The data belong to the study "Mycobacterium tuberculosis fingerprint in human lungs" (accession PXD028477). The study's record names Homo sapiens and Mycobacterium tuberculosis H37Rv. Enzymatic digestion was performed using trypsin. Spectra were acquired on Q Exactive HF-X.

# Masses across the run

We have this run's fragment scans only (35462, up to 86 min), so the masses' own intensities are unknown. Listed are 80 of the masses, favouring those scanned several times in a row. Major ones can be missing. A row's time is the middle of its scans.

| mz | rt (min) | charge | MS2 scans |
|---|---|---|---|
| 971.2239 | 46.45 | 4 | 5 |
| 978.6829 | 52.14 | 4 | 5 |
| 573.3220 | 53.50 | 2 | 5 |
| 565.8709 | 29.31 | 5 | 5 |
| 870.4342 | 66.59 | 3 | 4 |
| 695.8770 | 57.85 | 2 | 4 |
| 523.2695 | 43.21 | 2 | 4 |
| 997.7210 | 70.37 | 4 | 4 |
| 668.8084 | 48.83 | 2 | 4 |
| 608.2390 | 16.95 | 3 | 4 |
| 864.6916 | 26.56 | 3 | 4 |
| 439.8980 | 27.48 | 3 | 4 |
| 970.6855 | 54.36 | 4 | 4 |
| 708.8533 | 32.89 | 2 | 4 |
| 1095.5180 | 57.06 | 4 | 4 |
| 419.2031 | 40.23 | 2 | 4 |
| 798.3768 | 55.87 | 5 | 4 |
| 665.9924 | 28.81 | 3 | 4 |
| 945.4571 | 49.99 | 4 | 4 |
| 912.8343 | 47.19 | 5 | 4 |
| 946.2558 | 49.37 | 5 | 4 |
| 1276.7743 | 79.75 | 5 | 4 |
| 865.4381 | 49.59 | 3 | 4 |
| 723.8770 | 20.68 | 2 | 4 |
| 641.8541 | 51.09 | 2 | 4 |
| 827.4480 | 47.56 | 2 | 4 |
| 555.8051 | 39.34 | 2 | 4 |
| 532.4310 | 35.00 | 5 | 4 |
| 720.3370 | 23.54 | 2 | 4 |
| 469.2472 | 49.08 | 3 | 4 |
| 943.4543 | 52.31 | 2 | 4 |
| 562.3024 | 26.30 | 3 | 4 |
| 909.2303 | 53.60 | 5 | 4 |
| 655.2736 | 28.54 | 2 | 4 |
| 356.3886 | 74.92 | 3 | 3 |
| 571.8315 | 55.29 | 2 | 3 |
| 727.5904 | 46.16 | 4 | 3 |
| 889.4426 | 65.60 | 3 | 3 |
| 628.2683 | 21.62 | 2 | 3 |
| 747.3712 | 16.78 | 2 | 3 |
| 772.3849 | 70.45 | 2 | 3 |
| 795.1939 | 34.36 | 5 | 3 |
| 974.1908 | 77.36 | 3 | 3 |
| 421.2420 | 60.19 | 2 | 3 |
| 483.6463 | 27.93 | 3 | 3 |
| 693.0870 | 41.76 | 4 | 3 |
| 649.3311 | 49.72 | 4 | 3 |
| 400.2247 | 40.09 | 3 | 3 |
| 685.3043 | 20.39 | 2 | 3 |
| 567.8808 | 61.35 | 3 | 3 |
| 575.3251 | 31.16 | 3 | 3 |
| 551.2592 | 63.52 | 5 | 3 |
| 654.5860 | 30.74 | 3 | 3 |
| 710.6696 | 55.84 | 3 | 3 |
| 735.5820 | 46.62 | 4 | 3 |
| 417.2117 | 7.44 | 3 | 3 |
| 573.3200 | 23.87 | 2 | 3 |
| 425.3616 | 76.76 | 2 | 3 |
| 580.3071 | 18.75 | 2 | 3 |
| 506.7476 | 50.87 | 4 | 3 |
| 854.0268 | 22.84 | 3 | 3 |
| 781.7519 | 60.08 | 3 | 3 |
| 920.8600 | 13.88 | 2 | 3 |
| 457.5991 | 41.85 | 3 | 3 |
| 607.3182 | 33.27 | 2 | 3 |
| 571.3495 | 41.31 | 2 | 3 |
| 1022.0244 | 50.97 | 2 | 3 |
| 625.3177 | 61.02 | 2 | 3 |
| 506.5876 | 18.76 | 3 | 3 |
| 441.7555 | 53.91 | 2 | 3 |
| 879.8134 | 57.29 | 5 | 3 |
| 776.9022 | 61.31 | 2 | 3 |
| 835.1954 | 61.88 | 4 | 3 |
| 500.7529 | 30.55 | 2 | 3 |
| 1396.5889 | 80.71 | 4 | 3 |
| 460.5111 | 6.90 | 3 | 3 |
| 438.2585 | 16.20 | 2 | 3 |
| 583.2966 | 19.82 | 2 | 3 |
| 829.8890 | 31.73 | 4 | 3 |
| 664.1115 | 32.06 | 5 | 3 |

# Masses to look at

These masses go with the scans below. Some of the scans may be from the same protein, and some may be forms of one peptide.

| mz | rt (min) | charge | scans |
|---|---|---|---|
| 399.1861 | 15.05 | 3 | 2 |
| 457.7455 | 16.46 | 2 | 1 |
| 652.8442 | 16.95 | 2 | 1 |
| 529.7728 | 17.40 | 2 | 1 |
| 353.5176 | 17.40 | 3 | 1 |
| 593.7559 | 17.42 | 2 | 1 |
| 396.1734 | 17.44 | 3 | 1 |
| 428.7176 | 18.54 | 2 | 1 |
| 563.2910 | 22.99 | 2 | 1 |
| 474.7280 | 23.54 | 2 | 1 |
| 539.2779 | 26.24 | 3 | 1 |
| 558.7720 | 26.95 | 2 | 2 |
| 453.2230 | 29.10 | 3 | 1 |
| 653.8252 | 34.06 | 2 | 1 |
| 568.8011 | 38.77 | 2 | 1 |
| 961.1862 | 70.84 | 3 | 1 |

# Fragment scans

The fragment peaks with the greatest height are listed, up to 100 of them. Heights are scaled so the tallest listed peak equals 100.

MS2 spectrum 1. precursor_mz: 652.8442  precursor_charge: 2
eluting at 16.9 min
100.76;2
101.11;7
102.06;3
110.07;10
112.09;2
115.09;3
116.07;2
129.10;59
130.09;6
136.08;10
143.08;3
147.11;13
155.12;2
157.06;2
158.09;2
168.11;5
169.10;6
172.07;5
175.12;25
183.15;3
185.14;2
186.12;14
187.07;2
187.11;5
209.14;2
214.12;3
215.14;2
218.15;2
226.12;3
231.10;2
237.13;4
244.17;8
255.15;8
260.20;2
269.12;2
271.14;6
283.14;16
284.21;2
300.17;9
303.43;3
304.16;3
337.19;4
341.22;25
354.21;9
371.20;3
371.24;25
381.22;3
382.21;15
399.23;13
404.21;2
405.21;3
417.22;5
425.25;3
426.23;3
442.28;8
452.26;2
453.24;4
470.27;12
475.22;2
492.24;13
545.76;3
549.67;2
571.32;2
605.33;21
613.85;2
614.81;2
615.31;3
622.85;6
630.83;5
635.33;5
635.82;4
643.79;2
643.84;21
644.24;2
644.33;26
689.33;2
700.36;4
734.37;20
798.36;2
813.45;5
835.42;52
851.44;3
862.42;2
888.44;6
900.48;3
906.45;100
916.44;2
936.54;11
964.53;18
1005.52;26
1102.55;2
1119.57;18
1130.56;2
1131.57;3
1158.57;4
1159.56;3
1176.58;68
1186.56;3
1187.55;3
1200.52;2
Fragment assignments:
175.12	y1 +R
304.16	y2 +E
405.21	y3 +T
492.24	y4 +S
605.33	y5 +I
734.37	y6 +E
835.42	y7 +T
906.45	y8 +A
1005.52	y9 +V
1119.57	y10 +N
1176.58	y11 +G
186.12	b2 +KG
300.17	b3 +N
399.23	b4 +V
470.27	b5 +A
571.32	b6 +T
700.36	b7 +E
813.45	b8 +I
900.48	b9 +S
1130.56	b11 +TE
158.09	y1-17
475.22	y4-17
888.44	y8-18
1102.55	y10-17
1158.57	y11-18
1159.56	y11-17
168.11	b2-18
169.10	b2-17
283.14	b3-17
381.22	b4-18
382.21	b4-17
452.26	b5-18
453.24	b5-17
101.11	a1
371.24	a4
442.28	a5
643.84	precursor-18^2+
644.33	precursor-17^2+
172.07	int GN
214.12	int NV
231.10	int TE
271.14	int GNV
102.06	imm. E
112.09	imm. R-17
Interpretation: KGNVATEISTER - almost certain
Protein: Apolipoprotein B-100 (APOB, P04114)

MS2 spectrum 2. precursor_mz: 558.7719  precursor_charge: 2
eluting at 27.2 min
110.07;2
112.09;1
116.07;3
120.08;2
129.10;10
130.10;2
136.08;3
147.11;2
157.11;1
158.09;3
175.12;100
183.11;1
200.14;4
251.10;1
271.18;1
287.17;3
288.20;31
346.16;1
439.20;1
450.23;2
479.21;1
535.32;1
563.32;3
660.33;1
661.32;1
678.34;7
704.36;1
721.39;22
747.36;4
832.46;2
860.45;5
Fragment assignments:
175.12	y1 +R
288.20	y2 +I
439.20	y3 +C(triox)
200.14	b2 +KA
287.17	b3 +S
450.23	b4 +Y
563.32	b5 +L
678.34	b6 +D
157.11	y1-18
158.09	y1-17
271.18	y2-17
183.11	b2-17
660.33	b6-18
661.32	b6-17
535.32	a5
251.10	int SY
479.21	int SYLD
112.09	imm. R-17
136.08	imm. Y
Interpretation: KASYLDC(triox)IR - highly likely
Protein: Serotransferrin (TF, P02787)

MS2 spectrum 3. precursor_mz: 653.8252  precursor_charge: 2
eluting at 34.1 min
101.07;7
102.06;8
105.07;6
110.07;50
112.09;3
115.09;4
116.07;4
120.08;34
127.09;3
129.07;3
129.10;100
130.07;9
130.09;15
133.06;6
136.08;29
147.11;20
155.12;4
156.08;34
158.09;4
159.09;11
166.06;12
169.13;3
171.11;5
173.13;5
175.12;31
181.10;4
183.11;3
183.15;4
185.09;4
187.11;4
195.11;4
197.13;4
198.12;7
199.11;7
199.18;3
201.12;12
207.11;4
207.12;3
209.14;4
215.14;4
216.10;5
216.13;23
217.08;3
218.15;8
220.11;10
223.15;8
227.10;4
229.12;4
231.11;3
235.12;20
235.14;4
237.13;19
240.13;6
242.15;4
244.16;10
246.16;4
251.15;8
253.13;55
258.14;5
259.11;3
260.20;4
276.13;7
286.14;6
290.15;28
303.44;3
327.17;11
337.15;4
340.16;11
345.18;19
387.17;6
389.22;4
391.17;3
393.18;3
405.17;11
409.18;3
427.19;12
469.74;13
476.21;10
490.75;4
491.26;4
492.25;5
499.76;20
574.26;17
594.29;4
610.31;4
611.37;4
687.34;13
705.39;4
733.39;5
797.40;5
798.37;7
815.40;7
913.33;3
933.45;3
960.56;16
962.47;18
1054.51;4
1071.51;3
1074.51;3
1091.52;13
Fragment assignments:
156.08	y1 +H
253.13	y2 +P
340.16	y3 +S
427.19	y4 +S
574.26	y5 +F
687.34	y6 +L
815.40	y7 +Q
962.47	y8 +F
1091.52	y9 +E
610.31	y10^2+ +K
216.13	b2 +SK
345.18	b3 +E
492.25	b4 +F
733.39	b6 +QL
1054.51	b9 +FSS
235.12	y2-18
409.18	y4-18
797.40	y7-18
798.37	y7-17
198.12	b2-18
199.11	b2-17
327.17	b3-18
705.39	a6
387.17	int EFQ-18
389.22	int FQL
405.17	int EFQ
101.07	imm. Q
102.06	imm. E
110.07	imm. H
120.08	imm. F
Interpretation: SKEFQLFSSPH - almost certain
Protein: Serotransferrin (TF, P02787)

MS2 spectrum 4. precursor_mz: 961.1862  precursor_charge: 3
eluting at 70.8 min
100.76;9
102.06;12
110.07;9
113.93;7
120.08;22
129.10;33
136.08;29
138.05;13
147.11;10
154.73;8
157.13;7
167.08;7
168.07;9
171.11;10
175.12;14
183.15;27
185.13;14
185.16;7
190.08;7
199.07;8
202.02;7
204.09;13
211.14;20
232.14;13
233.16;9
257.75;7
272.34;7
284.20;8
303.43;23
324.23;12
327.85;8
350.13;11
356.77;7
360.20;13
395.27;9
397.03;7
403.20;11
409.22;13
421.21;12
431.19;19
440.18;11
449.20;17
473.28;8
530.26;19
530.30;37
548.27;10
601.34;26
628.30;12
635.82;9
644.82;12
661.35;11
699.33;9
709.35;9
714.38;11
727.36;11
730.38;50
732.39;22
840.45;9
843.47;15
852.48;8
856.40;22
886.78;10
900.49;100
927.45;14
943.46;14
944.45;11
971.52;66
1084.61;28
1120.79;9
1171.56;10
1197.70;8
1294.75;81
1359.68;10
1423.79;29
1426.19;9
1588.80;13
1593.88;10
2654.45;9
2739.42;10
Fragment assignments:
175.12	y1 +R
232.14	y2 +G
360.20	y3 +Q
473.28	y4 +L
530.30	y5 +G
601.34	y6 +A
730.38	y7 +E
843.47	y8 +L
900.49	y9 +G
971.52	y10 +A
1084.61	y11 +L
1197.70	y12 +L
1294.75	y13 +P
1423.79	y14 +E
1593.88	y16 +AV
350.13	b3 +EYG
449.20	b4 +V
548.27	b5 +V
661.35	b6 +L
732.39	b7 +A
1359.68	b14
431.19	b4-18
530.26	b5-18
714.38	b7-18
1171.56	b12-18
102.06	a1
421.21	a4
157.13	int LA-28
171.11	int VA
183.15	int PL-28
185.13	int LA
211.14	int PL
284.20	int VLA
324.23	int PLL
395.27	int PLLA
136.08	imm. Y
Interpretation: EYGVVLAPDGSTVAVEPLLAGLEAGLQGR - almost certain
Protein: N-acetylmuramoyl-L-alanine amidase (PGLYRP2, Q96PD5)

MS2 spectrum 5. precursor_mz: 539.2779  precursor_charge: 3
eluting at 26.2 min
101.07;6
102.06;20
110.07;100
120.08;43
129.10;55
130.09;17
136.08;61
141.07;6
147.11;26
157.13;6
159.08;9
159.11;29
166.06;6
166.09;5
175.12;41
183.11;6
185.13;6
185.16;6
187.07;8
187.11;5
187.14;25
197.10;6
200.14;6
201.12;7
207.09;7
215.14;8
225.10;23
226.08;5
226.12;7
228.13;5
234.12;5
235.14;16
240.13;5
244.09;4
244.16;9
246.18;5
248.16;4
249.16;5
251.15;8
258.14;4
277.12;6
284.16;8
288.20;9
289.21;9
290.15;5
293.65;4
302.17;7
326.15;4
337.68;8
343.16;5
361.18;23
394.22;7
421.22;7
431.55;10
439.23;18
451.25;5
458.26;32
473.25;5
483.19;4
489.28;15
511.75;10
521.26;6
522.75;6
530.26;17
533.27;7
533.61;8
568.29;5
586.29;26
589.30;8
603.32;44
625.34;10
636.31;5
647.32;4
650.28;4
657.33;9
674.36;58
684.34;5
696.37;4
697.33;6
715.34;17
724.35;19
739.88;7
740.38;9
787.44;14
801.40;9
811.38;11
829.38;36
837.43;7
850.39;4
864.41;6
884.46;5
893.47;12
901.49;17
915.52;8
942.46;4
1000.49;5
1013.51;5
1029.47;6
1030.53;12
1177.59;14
Fragment assignments:
175.12	y1 +R
290.15	y2 +D
361.18	y3 +A
489.28	y4 +K
603.32	y5 +N
302.17	y5^2+
674.36	y6 +A
337.68	y6^2+
787.44	y7 +L
394.22	y7^2+
901.49	y8 +N
451.25	y8^2+
1030.53	y9 +E
1177.59	y10 +F
589.30	y10^2+
696.37	y12^2+ +TI
739.88	y13^2+ +S
225.10	b2 +HS
326.15	b3 +T
439.23	b4 +I
586.29	b5 +F
293.65	b5^2+
715.34	b6 +E
829.38	b7 +N
1013.51	b9 +LA
657.33	y6-17
884.46	y8-17
207.09	b2-18
421.22	b4-18
568.29	b5-18
697.33	b6-18
811.38	b7-18
197.10	a2
533.27	precursor-18^3+
157.13	int LA-28
159.08	int AD-28
185.13	int LA
187.07	int AD
187.14	int TI-28
200.14	int KA
215.14	int TI
226.08	int EN-18
228.13	int NL
244.09	int EN
277.12	int FE
102.06	imm. E
110.07	imm. H
120.08	imm. F
533.61	precursor-18^3+ 13C
740.38	y13^2+ 13C
Interpretation: HSTIFENLANKADR - almost certain
Protein: Serotransferrin (TF, P02787)

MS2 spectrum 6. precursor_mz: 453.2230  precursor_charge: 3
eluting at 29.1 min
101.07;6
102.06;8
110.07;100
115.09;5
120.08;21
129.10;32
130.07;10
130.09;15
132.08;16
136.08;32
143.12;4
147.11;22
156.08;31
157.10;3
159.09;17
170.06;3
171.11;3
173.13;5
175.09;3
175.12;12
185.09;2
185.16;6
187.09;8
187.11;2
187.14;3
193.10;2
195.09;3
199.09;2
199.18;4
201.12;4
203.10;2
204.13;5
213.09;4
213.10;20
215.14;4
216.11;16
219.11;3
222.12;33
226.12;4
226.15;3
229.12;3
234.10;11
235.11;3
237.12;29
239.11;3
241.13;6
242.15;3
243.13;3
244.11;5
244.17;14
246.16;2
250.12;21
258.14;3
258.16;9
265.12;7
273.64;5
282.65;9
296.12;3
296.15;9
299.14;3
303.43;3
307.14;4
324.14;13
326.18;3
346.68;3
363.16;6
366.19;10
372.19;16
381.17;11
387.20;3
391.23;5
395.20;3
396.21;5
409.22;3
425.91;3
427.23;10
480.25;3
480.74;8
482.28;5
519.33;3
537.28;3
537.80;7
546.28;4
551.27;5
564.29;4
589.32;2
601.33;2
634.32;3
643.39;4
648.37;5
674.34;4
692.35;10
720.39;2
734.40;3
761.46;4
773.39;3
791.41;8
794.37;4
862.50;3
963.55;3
Fragment assignments:
156.08	y1 +H
213.10	y2 +G
326.18	y3 +L
427.23	y4 +T
564.29	y5 +H
282.65	y5^2+
692.35	y7 +GA
346.68	y7^2+
396.21	y8^2+ +V
372.19	y10^3+ +HW
244.11	b2 +GW
381.17	b3 +H
794.37	b7
195.09	y2-18
409.22	y4-18
546.28	y5-18
273.64	y5-18^2+
674.34	y7-18
363.16	b3-18
216.11	a2
110.07	imm. H
159.09	imm. W
Interpretation: GWHWVGAHTLGH - almost certain
Protein: N-acetylmuramoyl-L-alanine amidase (PGLYRP2, Q96PD5)

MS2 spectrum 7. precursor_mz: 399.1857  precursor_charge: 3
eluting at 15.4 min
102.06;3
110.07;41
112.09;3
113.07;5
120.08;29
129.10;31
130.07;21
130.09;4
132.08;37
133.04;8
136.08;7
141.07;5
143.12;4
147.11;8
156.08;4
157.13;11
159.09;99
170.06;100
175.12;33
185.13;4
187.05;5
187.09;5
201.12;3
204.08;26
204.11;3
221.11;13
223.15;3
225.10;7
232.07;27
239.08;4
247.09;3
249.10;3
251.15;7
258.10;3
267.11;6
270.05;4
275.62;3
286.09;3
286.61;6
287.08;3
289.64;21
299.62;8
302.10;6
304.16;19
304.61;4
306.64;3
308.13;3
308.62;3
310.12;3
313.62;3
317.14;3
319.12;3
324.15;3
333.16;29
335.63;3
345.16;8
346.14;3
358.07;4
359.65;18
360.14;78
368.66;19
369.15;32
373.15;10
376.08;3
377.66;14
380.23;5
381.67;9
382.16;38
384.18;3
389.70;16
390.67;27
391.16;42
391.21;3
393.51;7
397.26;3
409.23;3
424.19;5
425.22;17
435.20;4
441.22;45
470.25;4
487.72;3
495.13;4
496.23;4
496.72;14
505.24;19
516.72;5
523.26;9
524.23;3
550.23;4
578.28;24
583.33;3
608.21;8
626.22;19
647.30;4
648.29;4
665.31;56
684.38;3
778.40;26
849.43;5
Fragment assignments:
175.12	y1 +R
304.16	y2 +E
441.22	y3 +H
221.11	y3^2+
578.28	y4 +H
289.64	y4^2+
665.31	y5 +S
333.16	y5^2+
778.40	y6 +L
389.70	y6^2+
849.43	y7 +A
425.22	y7^2+
505.24	y8^2+ +C(cam)
424.19	y3-17
647.30	y5-18
324.15	y5-18^2+
496.23	y8-18^2+
496.72	y8-17^2+
319.12	a2
393.51	precursor-17^3+
345.16	int C(cam)AL
102.06	imm. E
110.07	imm. H
112.09	imm. R-17
133.04	imm. C(cam)
159.09	imm. W
Interpretation: WC(cam)ALSHHER - almost certain
Protein: Serotransferrin (TF, P02787)

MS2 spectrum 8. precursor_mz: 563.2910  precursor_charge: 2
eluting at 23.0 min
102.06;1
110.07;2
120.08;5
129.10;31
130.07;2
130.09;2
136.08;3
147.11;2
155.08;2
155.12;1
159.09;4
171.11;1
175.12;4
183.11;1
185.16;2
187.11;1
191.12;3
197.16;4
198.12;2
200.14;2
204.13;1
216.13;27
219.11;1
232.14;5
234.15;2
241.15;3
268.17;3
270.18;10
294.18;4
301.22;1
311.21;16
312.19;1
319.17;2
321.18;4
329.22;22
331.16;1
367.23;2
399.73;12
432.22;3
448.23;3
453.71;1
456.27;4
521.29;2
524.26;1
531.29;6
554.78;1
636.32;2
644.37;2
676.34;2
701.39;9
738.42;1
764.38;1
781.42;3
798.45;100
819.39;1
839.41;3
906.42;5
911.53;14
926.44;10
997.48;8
Relative to scan 2, this peptide measures about 9.04 Da heavier. Recurring here: scan 2's b2 and y1. Moved by the same mass: that scan's y3 to 448.23.
Fragment assignments:
175.12	y1 +R
448.23	y3 +C(cam)I
676.34	y5 +LD
839.41	y6 +Y
926.44	y7 +S
997.48	y8 +A
200.14	b2 +KA
183.11	b2-17
432.22	b4-18
331.16	b6-17^2+
554.78	precursor-17^2+
136.08	imm. Y
Interpretation: KASYLDC(cam)IR - highly likely
Protein: Serotransferrin (TF, P02787)

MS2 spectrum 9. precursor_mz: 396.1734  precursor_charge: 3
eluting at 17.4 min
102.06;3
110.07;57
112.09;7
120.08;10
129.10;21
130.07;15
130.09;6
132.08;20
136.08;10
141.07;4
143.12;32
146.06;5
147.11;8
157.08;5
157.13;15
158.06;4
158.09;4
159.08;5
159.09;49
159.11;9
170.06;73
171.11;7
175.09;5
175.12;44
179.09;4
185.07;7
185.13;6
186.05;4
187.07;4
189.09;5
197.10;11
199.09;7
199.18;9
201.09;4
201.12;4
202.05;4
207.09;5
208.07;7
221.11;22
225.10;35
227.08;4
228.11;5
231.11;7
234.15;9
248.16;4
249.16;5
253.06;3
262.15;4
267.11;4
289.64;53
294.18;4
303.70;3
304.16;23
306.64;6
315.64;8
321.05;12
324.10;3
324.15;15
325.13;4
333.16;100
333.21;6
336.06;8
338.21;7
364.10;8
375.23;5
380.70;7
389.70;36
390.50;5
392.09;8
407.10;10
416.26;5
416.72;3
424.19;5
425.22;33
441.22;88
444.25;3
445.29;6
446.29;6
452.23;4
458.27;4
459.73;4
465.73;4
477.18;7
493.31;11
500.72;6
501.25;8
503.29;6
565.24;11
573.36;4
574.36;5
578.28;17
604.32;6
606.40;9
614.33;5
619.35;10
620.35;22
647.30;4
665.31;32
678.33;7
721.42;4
Relative to scan 7, this peptide measures about 9.04 Da lighter. Shared peaks include that scan's y3, y3^2+, y4, y4^2+, y5, y5^2+, y6^2+ and y7^2+. Moved by the same mass, divided by the ion's charge: that scan's y8^2+ to 500.72.
Fragment assignments:
175.12	y1 +R
304.16	y2 +E
441.22	y3 +H
221.11	y3^2+
578.28	y4 +H
289.64	y4^2+
665.31	y5 +S
333.16	y5^2+
389.70	y6^2+ +L
425.22	y7^2+ +A
500.72	y8^2+ +C(triox)
158.09	y1-17
424.19	y3-17
647.30	y5-18
324.15	y5-18^2+
380.70	y6-18^2+
390.50	precursor-17^3+
157.13	int AL-28
185.13	int AL
197.10	int SH-28
201.12	int LS
207.09	int SH-18
225.10	int SH
267.11	int HE
102.06	imm. E
110.07	imm. H
112.09	imm. R-17
159.09	imm. W
Interpretation: WC(triox)ALSHHER - highly likely
Protein: Serotransferrin (TF, P02787)

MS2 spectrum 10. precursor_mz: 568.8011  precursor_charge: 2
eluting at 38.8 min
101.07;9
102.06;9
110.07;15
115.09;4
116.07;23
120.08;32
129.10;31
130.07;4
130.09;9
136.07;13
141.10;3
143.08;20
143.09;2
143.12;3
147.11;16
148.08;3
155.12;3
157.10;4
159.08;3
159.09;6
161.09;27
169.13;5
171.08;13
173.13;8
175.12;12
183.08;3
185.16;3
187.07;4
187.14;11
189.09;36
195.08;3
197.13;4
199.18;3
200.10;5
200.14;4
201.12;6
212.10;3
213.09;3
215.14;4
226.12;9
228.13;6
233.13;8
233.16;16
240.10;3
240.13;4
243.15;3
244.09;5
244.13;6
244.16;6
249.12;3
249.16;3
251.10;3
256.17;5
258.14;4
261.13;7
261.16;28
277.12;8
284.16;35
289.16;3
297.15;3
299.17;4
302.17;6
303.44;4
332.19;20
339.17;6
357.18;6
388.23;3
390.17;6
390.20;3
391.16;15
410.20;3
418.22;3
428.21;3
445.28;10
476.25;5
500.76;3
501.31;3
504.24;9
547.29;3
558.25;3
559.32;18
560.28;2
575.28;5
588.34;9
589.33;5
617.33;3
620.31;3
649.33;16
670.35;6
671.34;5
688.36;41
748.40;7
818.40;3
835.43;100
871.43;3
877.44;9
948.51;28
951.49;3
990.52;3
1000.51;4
Fragment assignments:
147.11	y1 +K
261.16	y2 +N
332.19	y3 +A
445.28	y4 +L
559.32	y5 +N
688.36	y6 +E
835.43	y7 +F
418.22	y7^2+
948.51	y8 +I
189.09	b2 +ST
302.17	b3 +I
129.10	y1-18
130.09	y1-17
243.15	y2-18
244.13	y2-17
670.35	y6-18
671.34	y6-17
818.40	y7-17
171.08	b2-18
284.16	b3-18
161.09	a2
187.14	int TI-28
197.13	int TI-18
200.14	int NL-28
215.14	int TI
228.13	int NL
244.09	int EN
249.12	int FE-28
277.12	int FE
299.17	int NLA
339.17	int ENL-18
357.18	int ENL
391.16	int FEN
428.21	int ENLA
504.24	int IFEN
102.06	imm. E
120.08	imm. F
Interpretation: STIFENLANK - almost certain
Protein: Serotransferrin (TF, P02787)

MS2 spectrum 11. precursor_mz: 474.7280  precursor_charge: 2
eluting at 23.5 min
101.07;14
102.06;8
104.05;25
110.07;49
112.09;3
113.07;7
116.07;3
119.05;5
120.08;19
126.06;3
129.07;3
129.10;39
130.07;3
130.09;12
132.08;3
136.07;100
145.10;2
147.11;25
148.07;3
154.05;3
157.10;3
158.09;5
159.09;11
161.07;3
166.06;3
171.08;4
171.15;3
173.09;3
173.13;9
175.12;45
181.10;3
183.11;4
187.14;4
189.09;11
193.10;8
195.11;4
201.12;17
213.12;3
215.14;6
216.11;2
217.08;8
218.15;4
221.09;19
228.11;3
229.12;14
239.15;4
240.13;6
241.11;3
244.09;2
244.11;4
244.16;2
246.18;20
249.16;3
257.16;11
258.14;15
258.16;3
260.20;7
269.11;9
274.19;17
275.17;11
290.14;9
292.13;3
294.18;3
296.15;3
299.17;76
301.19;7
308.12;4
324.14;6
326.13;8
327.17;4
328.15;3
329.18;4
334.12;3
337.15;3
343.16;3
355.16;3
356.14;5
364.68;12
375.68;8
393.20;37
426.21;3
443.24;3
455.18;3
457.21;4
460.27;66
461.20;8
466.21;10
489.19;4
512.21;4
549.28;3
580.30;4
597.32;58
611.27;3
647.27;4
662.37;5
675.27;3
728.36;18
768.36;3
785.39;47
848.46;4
Fragment assignments:
175.12	y1 +R
274.19	y2 +V
460.27	y3 +W
597.32	y4 +H
299.17	y4^2+
728.36	y5 +M
364.68	y5^2+
785.39	y6 +G
393.20	y6^2+
221.09	b2 +YG
489.19	b4 +MH
675.27	b5 +W
158.09	y1-17
257.16	y2-17
443.24	y3-17
580.30	y4-17
768.36	y6-17
334.12	b3-18
193.10	a2
461.20	a4
647.27	a5
466.21	precursor-17^2+
241.11	int MH-28
269.11	int MH
296.15	int HW-28
324.14	int HW
326.13	int GMH
455.18	int MHW
512.21	int GMHW
104.05	imm. M
110.07	imm. H
112.09	imm. R-17
136.07	imm. Y
159.09	imm. W
Interpretation: YGMHWVR - almost certain
Protein: Immunoglobulin heavy variable 3-30-5 (IGHV3-30-5, P0DP03) (or a close relative)

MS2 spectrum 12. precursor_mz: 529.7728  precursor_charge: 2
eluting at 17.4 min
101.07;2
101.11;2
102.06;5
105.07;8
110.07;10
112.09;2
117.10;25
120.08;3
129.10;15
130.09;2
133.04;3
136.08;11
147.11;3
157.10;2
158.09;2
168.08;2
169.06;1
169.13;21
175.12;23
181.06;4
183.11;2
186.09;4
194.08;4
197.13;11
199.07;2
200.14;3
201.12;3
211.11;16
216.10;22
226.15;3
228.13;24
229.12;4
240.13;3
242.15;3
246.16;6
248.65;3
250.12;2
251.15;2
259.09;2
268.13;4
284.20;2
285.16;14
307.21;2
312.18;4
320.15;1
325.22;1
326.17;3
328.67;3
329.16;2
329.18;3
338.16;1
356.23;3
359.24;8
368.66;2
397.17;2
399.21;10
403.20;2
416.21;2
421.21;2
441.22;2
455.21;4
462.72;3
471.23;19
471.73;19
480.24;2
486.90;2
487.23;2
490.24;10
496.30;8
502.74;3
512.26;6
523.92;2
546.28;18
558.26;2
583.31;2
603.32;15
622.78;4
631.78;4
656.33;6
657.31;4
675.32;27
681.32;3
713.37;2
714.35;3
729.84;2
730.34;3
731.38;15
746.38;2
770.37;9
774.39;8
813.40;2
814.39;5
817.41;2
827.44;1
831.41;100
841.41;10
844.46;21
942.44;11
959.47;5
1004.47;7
Fragment assignments:
175.12	y1 +R
312.18	y2 +H
399.21	y3 +S
546.28	y4 +F
675.32	y5 +E
338.16	y5^2+
774.39	y6 +V
831.41	y7 +G
416.21	y7^2+
959.47	y8 +Q
480.24	y8^2+
228.13	b2 +VQ
285.16	b3 +G
158.09	y1-17
657.31	y5-18
329.16	y5-18^2+
813.40	y7-18
814.39	y7-17
942.44	y8-17
471.23	y8-18^2+
471.73	y8-17^2+
211.11	b2-17
268.13	b3-17
730.34	b7-17
200.14	a2
129.10	int GV-28
157.10	int GV
186.09	int QG
201.12	int VE-28
229.12	int VE
101.07	imm. Q
102.06	imm. E
110.07	imm. H
112.09	imm. R-17
120.08	imm. F
Interpretation: VQGVEFSHR - almost certain
Protein: Apolipoprotein B-100 (APOB, P04114)
Likely co-fragmented peptide: KPVEEYANC(cam)HLAR, 3+, precursor 529.60. Ions: b2 226.15, y2 246.16, b3 325.22, y3 359.24, y4 496.30, b5 583.31, y5 656.33, b6 746.38, y6 770.37, b7 817.41, y7 841.41, y8 1004.47

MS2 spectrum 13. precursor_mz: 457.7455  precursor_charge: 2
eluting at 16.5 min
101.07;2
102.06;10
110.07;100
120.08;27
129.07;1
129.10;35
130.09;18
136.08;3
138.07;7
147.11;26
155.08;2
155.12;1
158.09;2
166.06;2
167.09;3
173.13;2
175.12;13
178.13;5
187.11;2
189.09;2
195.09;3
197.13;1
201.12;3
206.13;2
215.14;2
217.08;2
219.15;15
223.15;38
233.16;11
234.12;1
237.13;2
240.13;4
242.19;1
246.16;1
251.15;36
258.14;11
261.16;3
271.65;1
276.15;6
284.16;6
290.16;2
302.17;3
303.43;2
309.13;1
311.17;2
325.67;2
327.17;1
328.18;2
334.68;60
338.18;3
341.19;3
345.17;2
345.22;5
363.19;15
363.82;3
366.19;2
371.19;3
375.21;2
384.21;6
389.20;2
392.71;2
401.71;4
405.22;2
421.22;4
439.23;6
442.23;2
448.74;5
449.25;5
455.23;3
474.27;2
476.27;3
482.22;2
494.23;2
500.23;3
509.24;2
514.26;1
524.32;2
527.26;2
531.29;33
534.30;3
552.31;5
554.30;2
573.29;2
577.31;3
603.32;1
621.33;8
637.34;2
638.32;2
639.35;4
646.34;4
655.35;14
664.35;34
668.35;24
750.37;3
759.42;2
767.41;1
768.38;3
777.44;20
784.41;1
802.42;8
Fragment assignments:
147.11	y1 +K
276.15	y2 +E
474.27	y4 +TP
621.33	y5 +F
311.17	y5^2+
777.44	y6 +R
271.65	b4^2+
639.35	b5 +P
768.38	b6 +E
129.10	y1-18
130.09	y1-17
258.14	y2-18
603.32	y5-18
759.42	y6-18
750.37	b6-18
448.74	precursor-18^2+
102.06	imm. E
110.07	imm. H
120.08	imm. F
Interpretation: HRFTPEK - highly likely
Protein: Hepatocyte growth factor-like protein (MST1, P26927)

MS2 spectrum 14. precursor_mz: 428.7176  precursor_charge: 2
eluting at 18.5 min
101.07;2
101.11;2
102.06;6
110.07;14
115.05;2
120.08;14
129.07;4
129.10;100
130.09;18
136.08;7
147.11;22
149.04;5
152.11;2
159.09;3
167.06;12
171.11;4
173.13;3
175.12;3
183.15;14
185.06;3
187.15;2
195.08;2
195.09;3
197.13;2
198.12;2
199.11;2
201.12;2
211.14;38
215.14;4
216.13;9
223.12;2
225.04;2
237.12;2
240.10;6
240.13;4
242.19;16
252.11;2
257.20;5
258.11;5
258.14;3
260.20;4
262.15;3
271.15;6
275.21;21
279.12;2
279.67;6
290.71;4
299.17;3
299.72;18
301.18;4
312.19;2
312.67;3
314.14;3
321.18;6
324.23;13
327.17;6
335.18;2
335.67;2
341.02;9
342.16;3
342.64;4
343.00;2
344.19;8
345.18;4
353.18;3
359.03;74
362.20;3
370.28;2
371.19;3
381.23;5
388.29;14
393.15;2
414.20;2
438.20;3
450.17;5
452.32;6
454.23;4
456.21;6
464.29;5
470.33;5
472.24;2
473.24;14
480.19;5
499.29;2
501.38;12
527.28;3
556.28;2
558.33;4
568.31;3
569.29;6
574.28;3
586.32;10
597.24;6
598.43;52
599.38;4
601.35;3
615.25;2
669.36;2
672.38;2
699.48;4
Fragment assignments:
147.11	y1 +K
260.20	y2 +L
464.29	y4 +GF
601.35	y5 +H
301.18	y5^2+
672.38	y6 +A
185.06	b2 +D(-h2o)S
393.15	b4 +AH
450.17	b5 +G
597.24	b6 +F
129.10	y1-18
130.09	y1-17
242.19	y2-18
101.11	imm. K
110.07	imm. H
120.08	imm. F
Interpretation: D(-h2o)SAHGFLK - less likely / DS(-h2o)AHGFLK - less likely
The peaks do not settle the modification site.
Protein: Serotransferrin (TF, P02787), if the peptide is right

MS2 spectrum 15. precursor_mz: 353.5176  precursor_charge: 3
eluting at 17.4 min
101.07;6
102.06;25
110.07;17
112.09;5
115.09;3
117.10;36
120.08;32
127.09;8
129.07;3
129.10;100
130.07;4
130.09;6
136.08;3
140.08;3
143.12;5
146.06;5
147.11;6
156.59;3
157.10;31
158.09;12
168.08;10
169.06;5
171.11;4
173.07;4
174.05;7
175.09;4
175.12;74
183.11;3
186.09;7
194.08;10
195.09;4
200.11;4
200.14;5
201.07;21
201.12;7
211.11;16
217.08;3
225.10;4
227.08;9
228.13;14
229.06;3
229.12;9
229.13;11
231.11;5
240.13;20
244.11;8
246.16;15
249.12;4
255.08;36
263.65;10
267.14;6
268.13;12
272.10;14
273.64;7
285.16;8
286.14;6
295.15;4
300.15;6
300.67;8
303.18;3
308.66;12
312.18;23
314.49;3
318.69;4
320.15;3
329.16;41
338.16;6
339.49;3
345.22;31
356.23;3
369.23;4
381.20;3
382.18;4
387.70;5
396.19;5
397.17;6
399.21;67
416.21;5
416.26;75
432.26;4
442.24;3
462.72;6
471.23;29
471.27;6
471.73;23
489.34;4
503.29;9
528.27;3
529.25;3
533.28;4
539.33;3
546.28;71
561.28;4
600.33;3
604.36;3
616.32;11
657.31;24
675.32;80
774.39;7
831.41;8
The same neutral mass as scan 12, in a different charge state and at about the same time. Recurring here: that scan's y2, y3, y4, y5, y5^2+, y6, y7 and y7^2+.
Fragment assignments:
175.12	y1 +R
312.18	y2 +H
156.59	y2^2+
399.21	y3 +S
200.11	y3^2+
546.28	y4 +F
273.64	y4^2+
675.32	y5 +E
338.16	y5^2+
774.39	y6 +V
387.70	y6^2+
831.41	y7 +G
416.21	y7^2+
228.13	b2 +VQ
285.16	b3 +G
158.09	y1-17
295.15	y2-17
381.20	y3-18
382.18	y3-17
528.27	y4-18
529.25	y4-17
657.31	y5-18
329.16	y5-18^2+
471.23	y8-18^2+
471.73	y8-17^2+
211.11	b2-17
267.14	b3-18
268.13	b3-17
200.14	a2
129.10	int GV-28
157.10	int GV
186.09	int QG
201.12	int VE-28
225.10	int SH
229.12	int VE
286.14	int GVE
101.07	imm. Q
102.06	imm. E
110.07	imm. H
112.09	imm. R-17
120.08	imm. F
Interpretation: VQGVEFSHR - almost certain
Protein: Apolipoprotein B-100 (APOB, P04114)

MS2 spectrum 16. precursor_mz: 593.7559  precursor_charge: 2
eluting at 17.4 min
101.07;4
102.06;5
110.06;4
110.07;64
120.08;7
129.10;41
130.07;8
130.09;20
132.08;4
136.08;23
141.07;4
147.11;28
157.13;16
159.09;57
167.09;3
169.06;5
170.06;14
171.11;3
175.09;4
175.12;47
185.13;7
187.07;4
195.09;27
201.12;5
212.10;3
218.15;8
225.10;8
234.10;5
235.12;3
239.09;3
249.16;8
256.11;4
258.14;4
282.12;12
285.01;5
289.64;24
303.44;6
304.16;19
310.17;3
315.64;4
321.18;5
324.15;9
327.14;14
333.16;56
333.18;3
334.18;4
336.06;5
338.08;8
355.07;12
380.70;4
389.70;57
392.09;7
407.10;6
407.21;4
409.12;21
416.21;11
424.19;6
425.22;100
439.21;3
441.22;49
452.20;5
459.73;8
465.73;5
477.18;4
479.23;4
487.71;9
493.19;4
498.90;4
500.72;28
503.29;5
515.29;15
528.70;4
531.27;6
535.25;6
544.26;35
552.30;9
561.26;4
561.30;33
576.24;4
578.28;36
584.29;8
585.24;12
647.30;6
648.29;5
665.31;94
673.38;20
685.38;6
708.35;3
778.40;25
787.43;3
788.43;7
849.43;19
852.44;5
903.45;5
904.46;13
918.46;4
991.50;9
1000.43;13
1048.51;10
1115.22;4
The same neutral mass as scan 9, at another charge and at about the same time. Shared peaks include scan 9's y3, y4, y4^2+, y5, y5^2+, y6^2+, y7^2+ and y8^2+.
Fragment assignments:
175.12	y1 +R
304.16	y2 +E
441.22	y3 +H
578.28	y4 +H
289.64	y4^2+
665.31	y5 +S
333.16	y5^2+
778.40	y6 +L
389.70	y6^2+
849.43	y7 +A
425.22	y7^2+
1000.43	y8 +C(triox)
500.72	y8^2+
338.08	b2 +WC(triox)
409.12	b3 +A
424.19	y3-17
561.26	y4-17
647.30	y5-18
648.29	y5-17
324.15	y5-18^2+
380.70	y6-18^2+
416.21	y7-18^2+
585.24	precursor-17^2+
157.13	int AL-28
185.13	int AL
201.12	int LS
225.10	int SH
102.06	imm. E
110.07	imm. H
159.09	imm. W
Interpretation: WC(triox)ALSHHER - highly likely
Protein: Serotransferrin (TF, P02787)

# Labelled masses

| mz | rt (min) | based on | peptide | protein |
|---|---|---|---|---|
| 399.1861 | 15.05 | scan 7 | WC(cam)ALSHHER | TF |
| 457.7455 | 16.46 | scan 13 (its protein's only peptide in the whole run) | HRFTPEK | MST1 (rests on one peptide) |
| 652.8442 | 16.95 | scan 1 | KGNVATEISTER | APOB |
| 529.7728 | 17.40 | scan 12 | VQGVEFSHR | APOB |
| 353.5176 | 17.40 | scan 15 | VQGVEFSHR | APOB |
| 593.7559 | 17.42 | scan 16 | WC(triox)ALSHHER | TF |
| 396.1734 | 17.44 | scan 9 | WC(triox)ALSHHER | TF |
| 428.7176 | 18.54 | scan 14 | D(-h2o)SAHGFLK (only a guess) | TF, if the peptide is right |
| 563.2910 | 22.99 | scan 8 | KASYLDC(cam)IR | TF |
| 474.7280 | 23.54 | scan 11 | YGMHWVR | IGHV3-30-5 (or a close relative) |
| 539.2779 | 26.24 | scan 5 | HSTIFENLANKADR | TF |
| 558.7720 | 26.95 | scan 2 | KASYLDC(triox)IR | TF |
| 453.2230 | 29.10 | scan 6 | GWHWVGAHTLGH | PGLYRP2 |
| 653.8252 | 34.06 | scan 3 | SKEFQLFSSPH | TF |
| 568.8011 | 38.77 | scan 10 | STIFENLANK | TF |
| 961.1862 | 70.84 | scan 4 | EYGVVLAPDGSTVAVEPLLAGLEAGLQGR | PGLYRP2 |

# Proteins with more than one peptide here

- Scans 1, 12 and 15: 2 peptides of Apolipoprotein B-100 (APOB, P04114). These scans cover residues 196-207 and 1859-1867 of its 4563 residues.
- Scans 2, 3, 5, 7, 8, 9, 10 and 16: 5 peptides of Serotransferrin (TF, P02787). These scans cover residues 61-69, 226-239, 298-308 and 363-371 of its 698 residues. Scan 14 may belong here too.
- Scans 4 and 6: 2 peptides of N-acetylmuramoyl-L-alanine amidase (PGLYRP2, Q96PD5). These scans cover residues 107-135 and 462-473 of its 576 residues.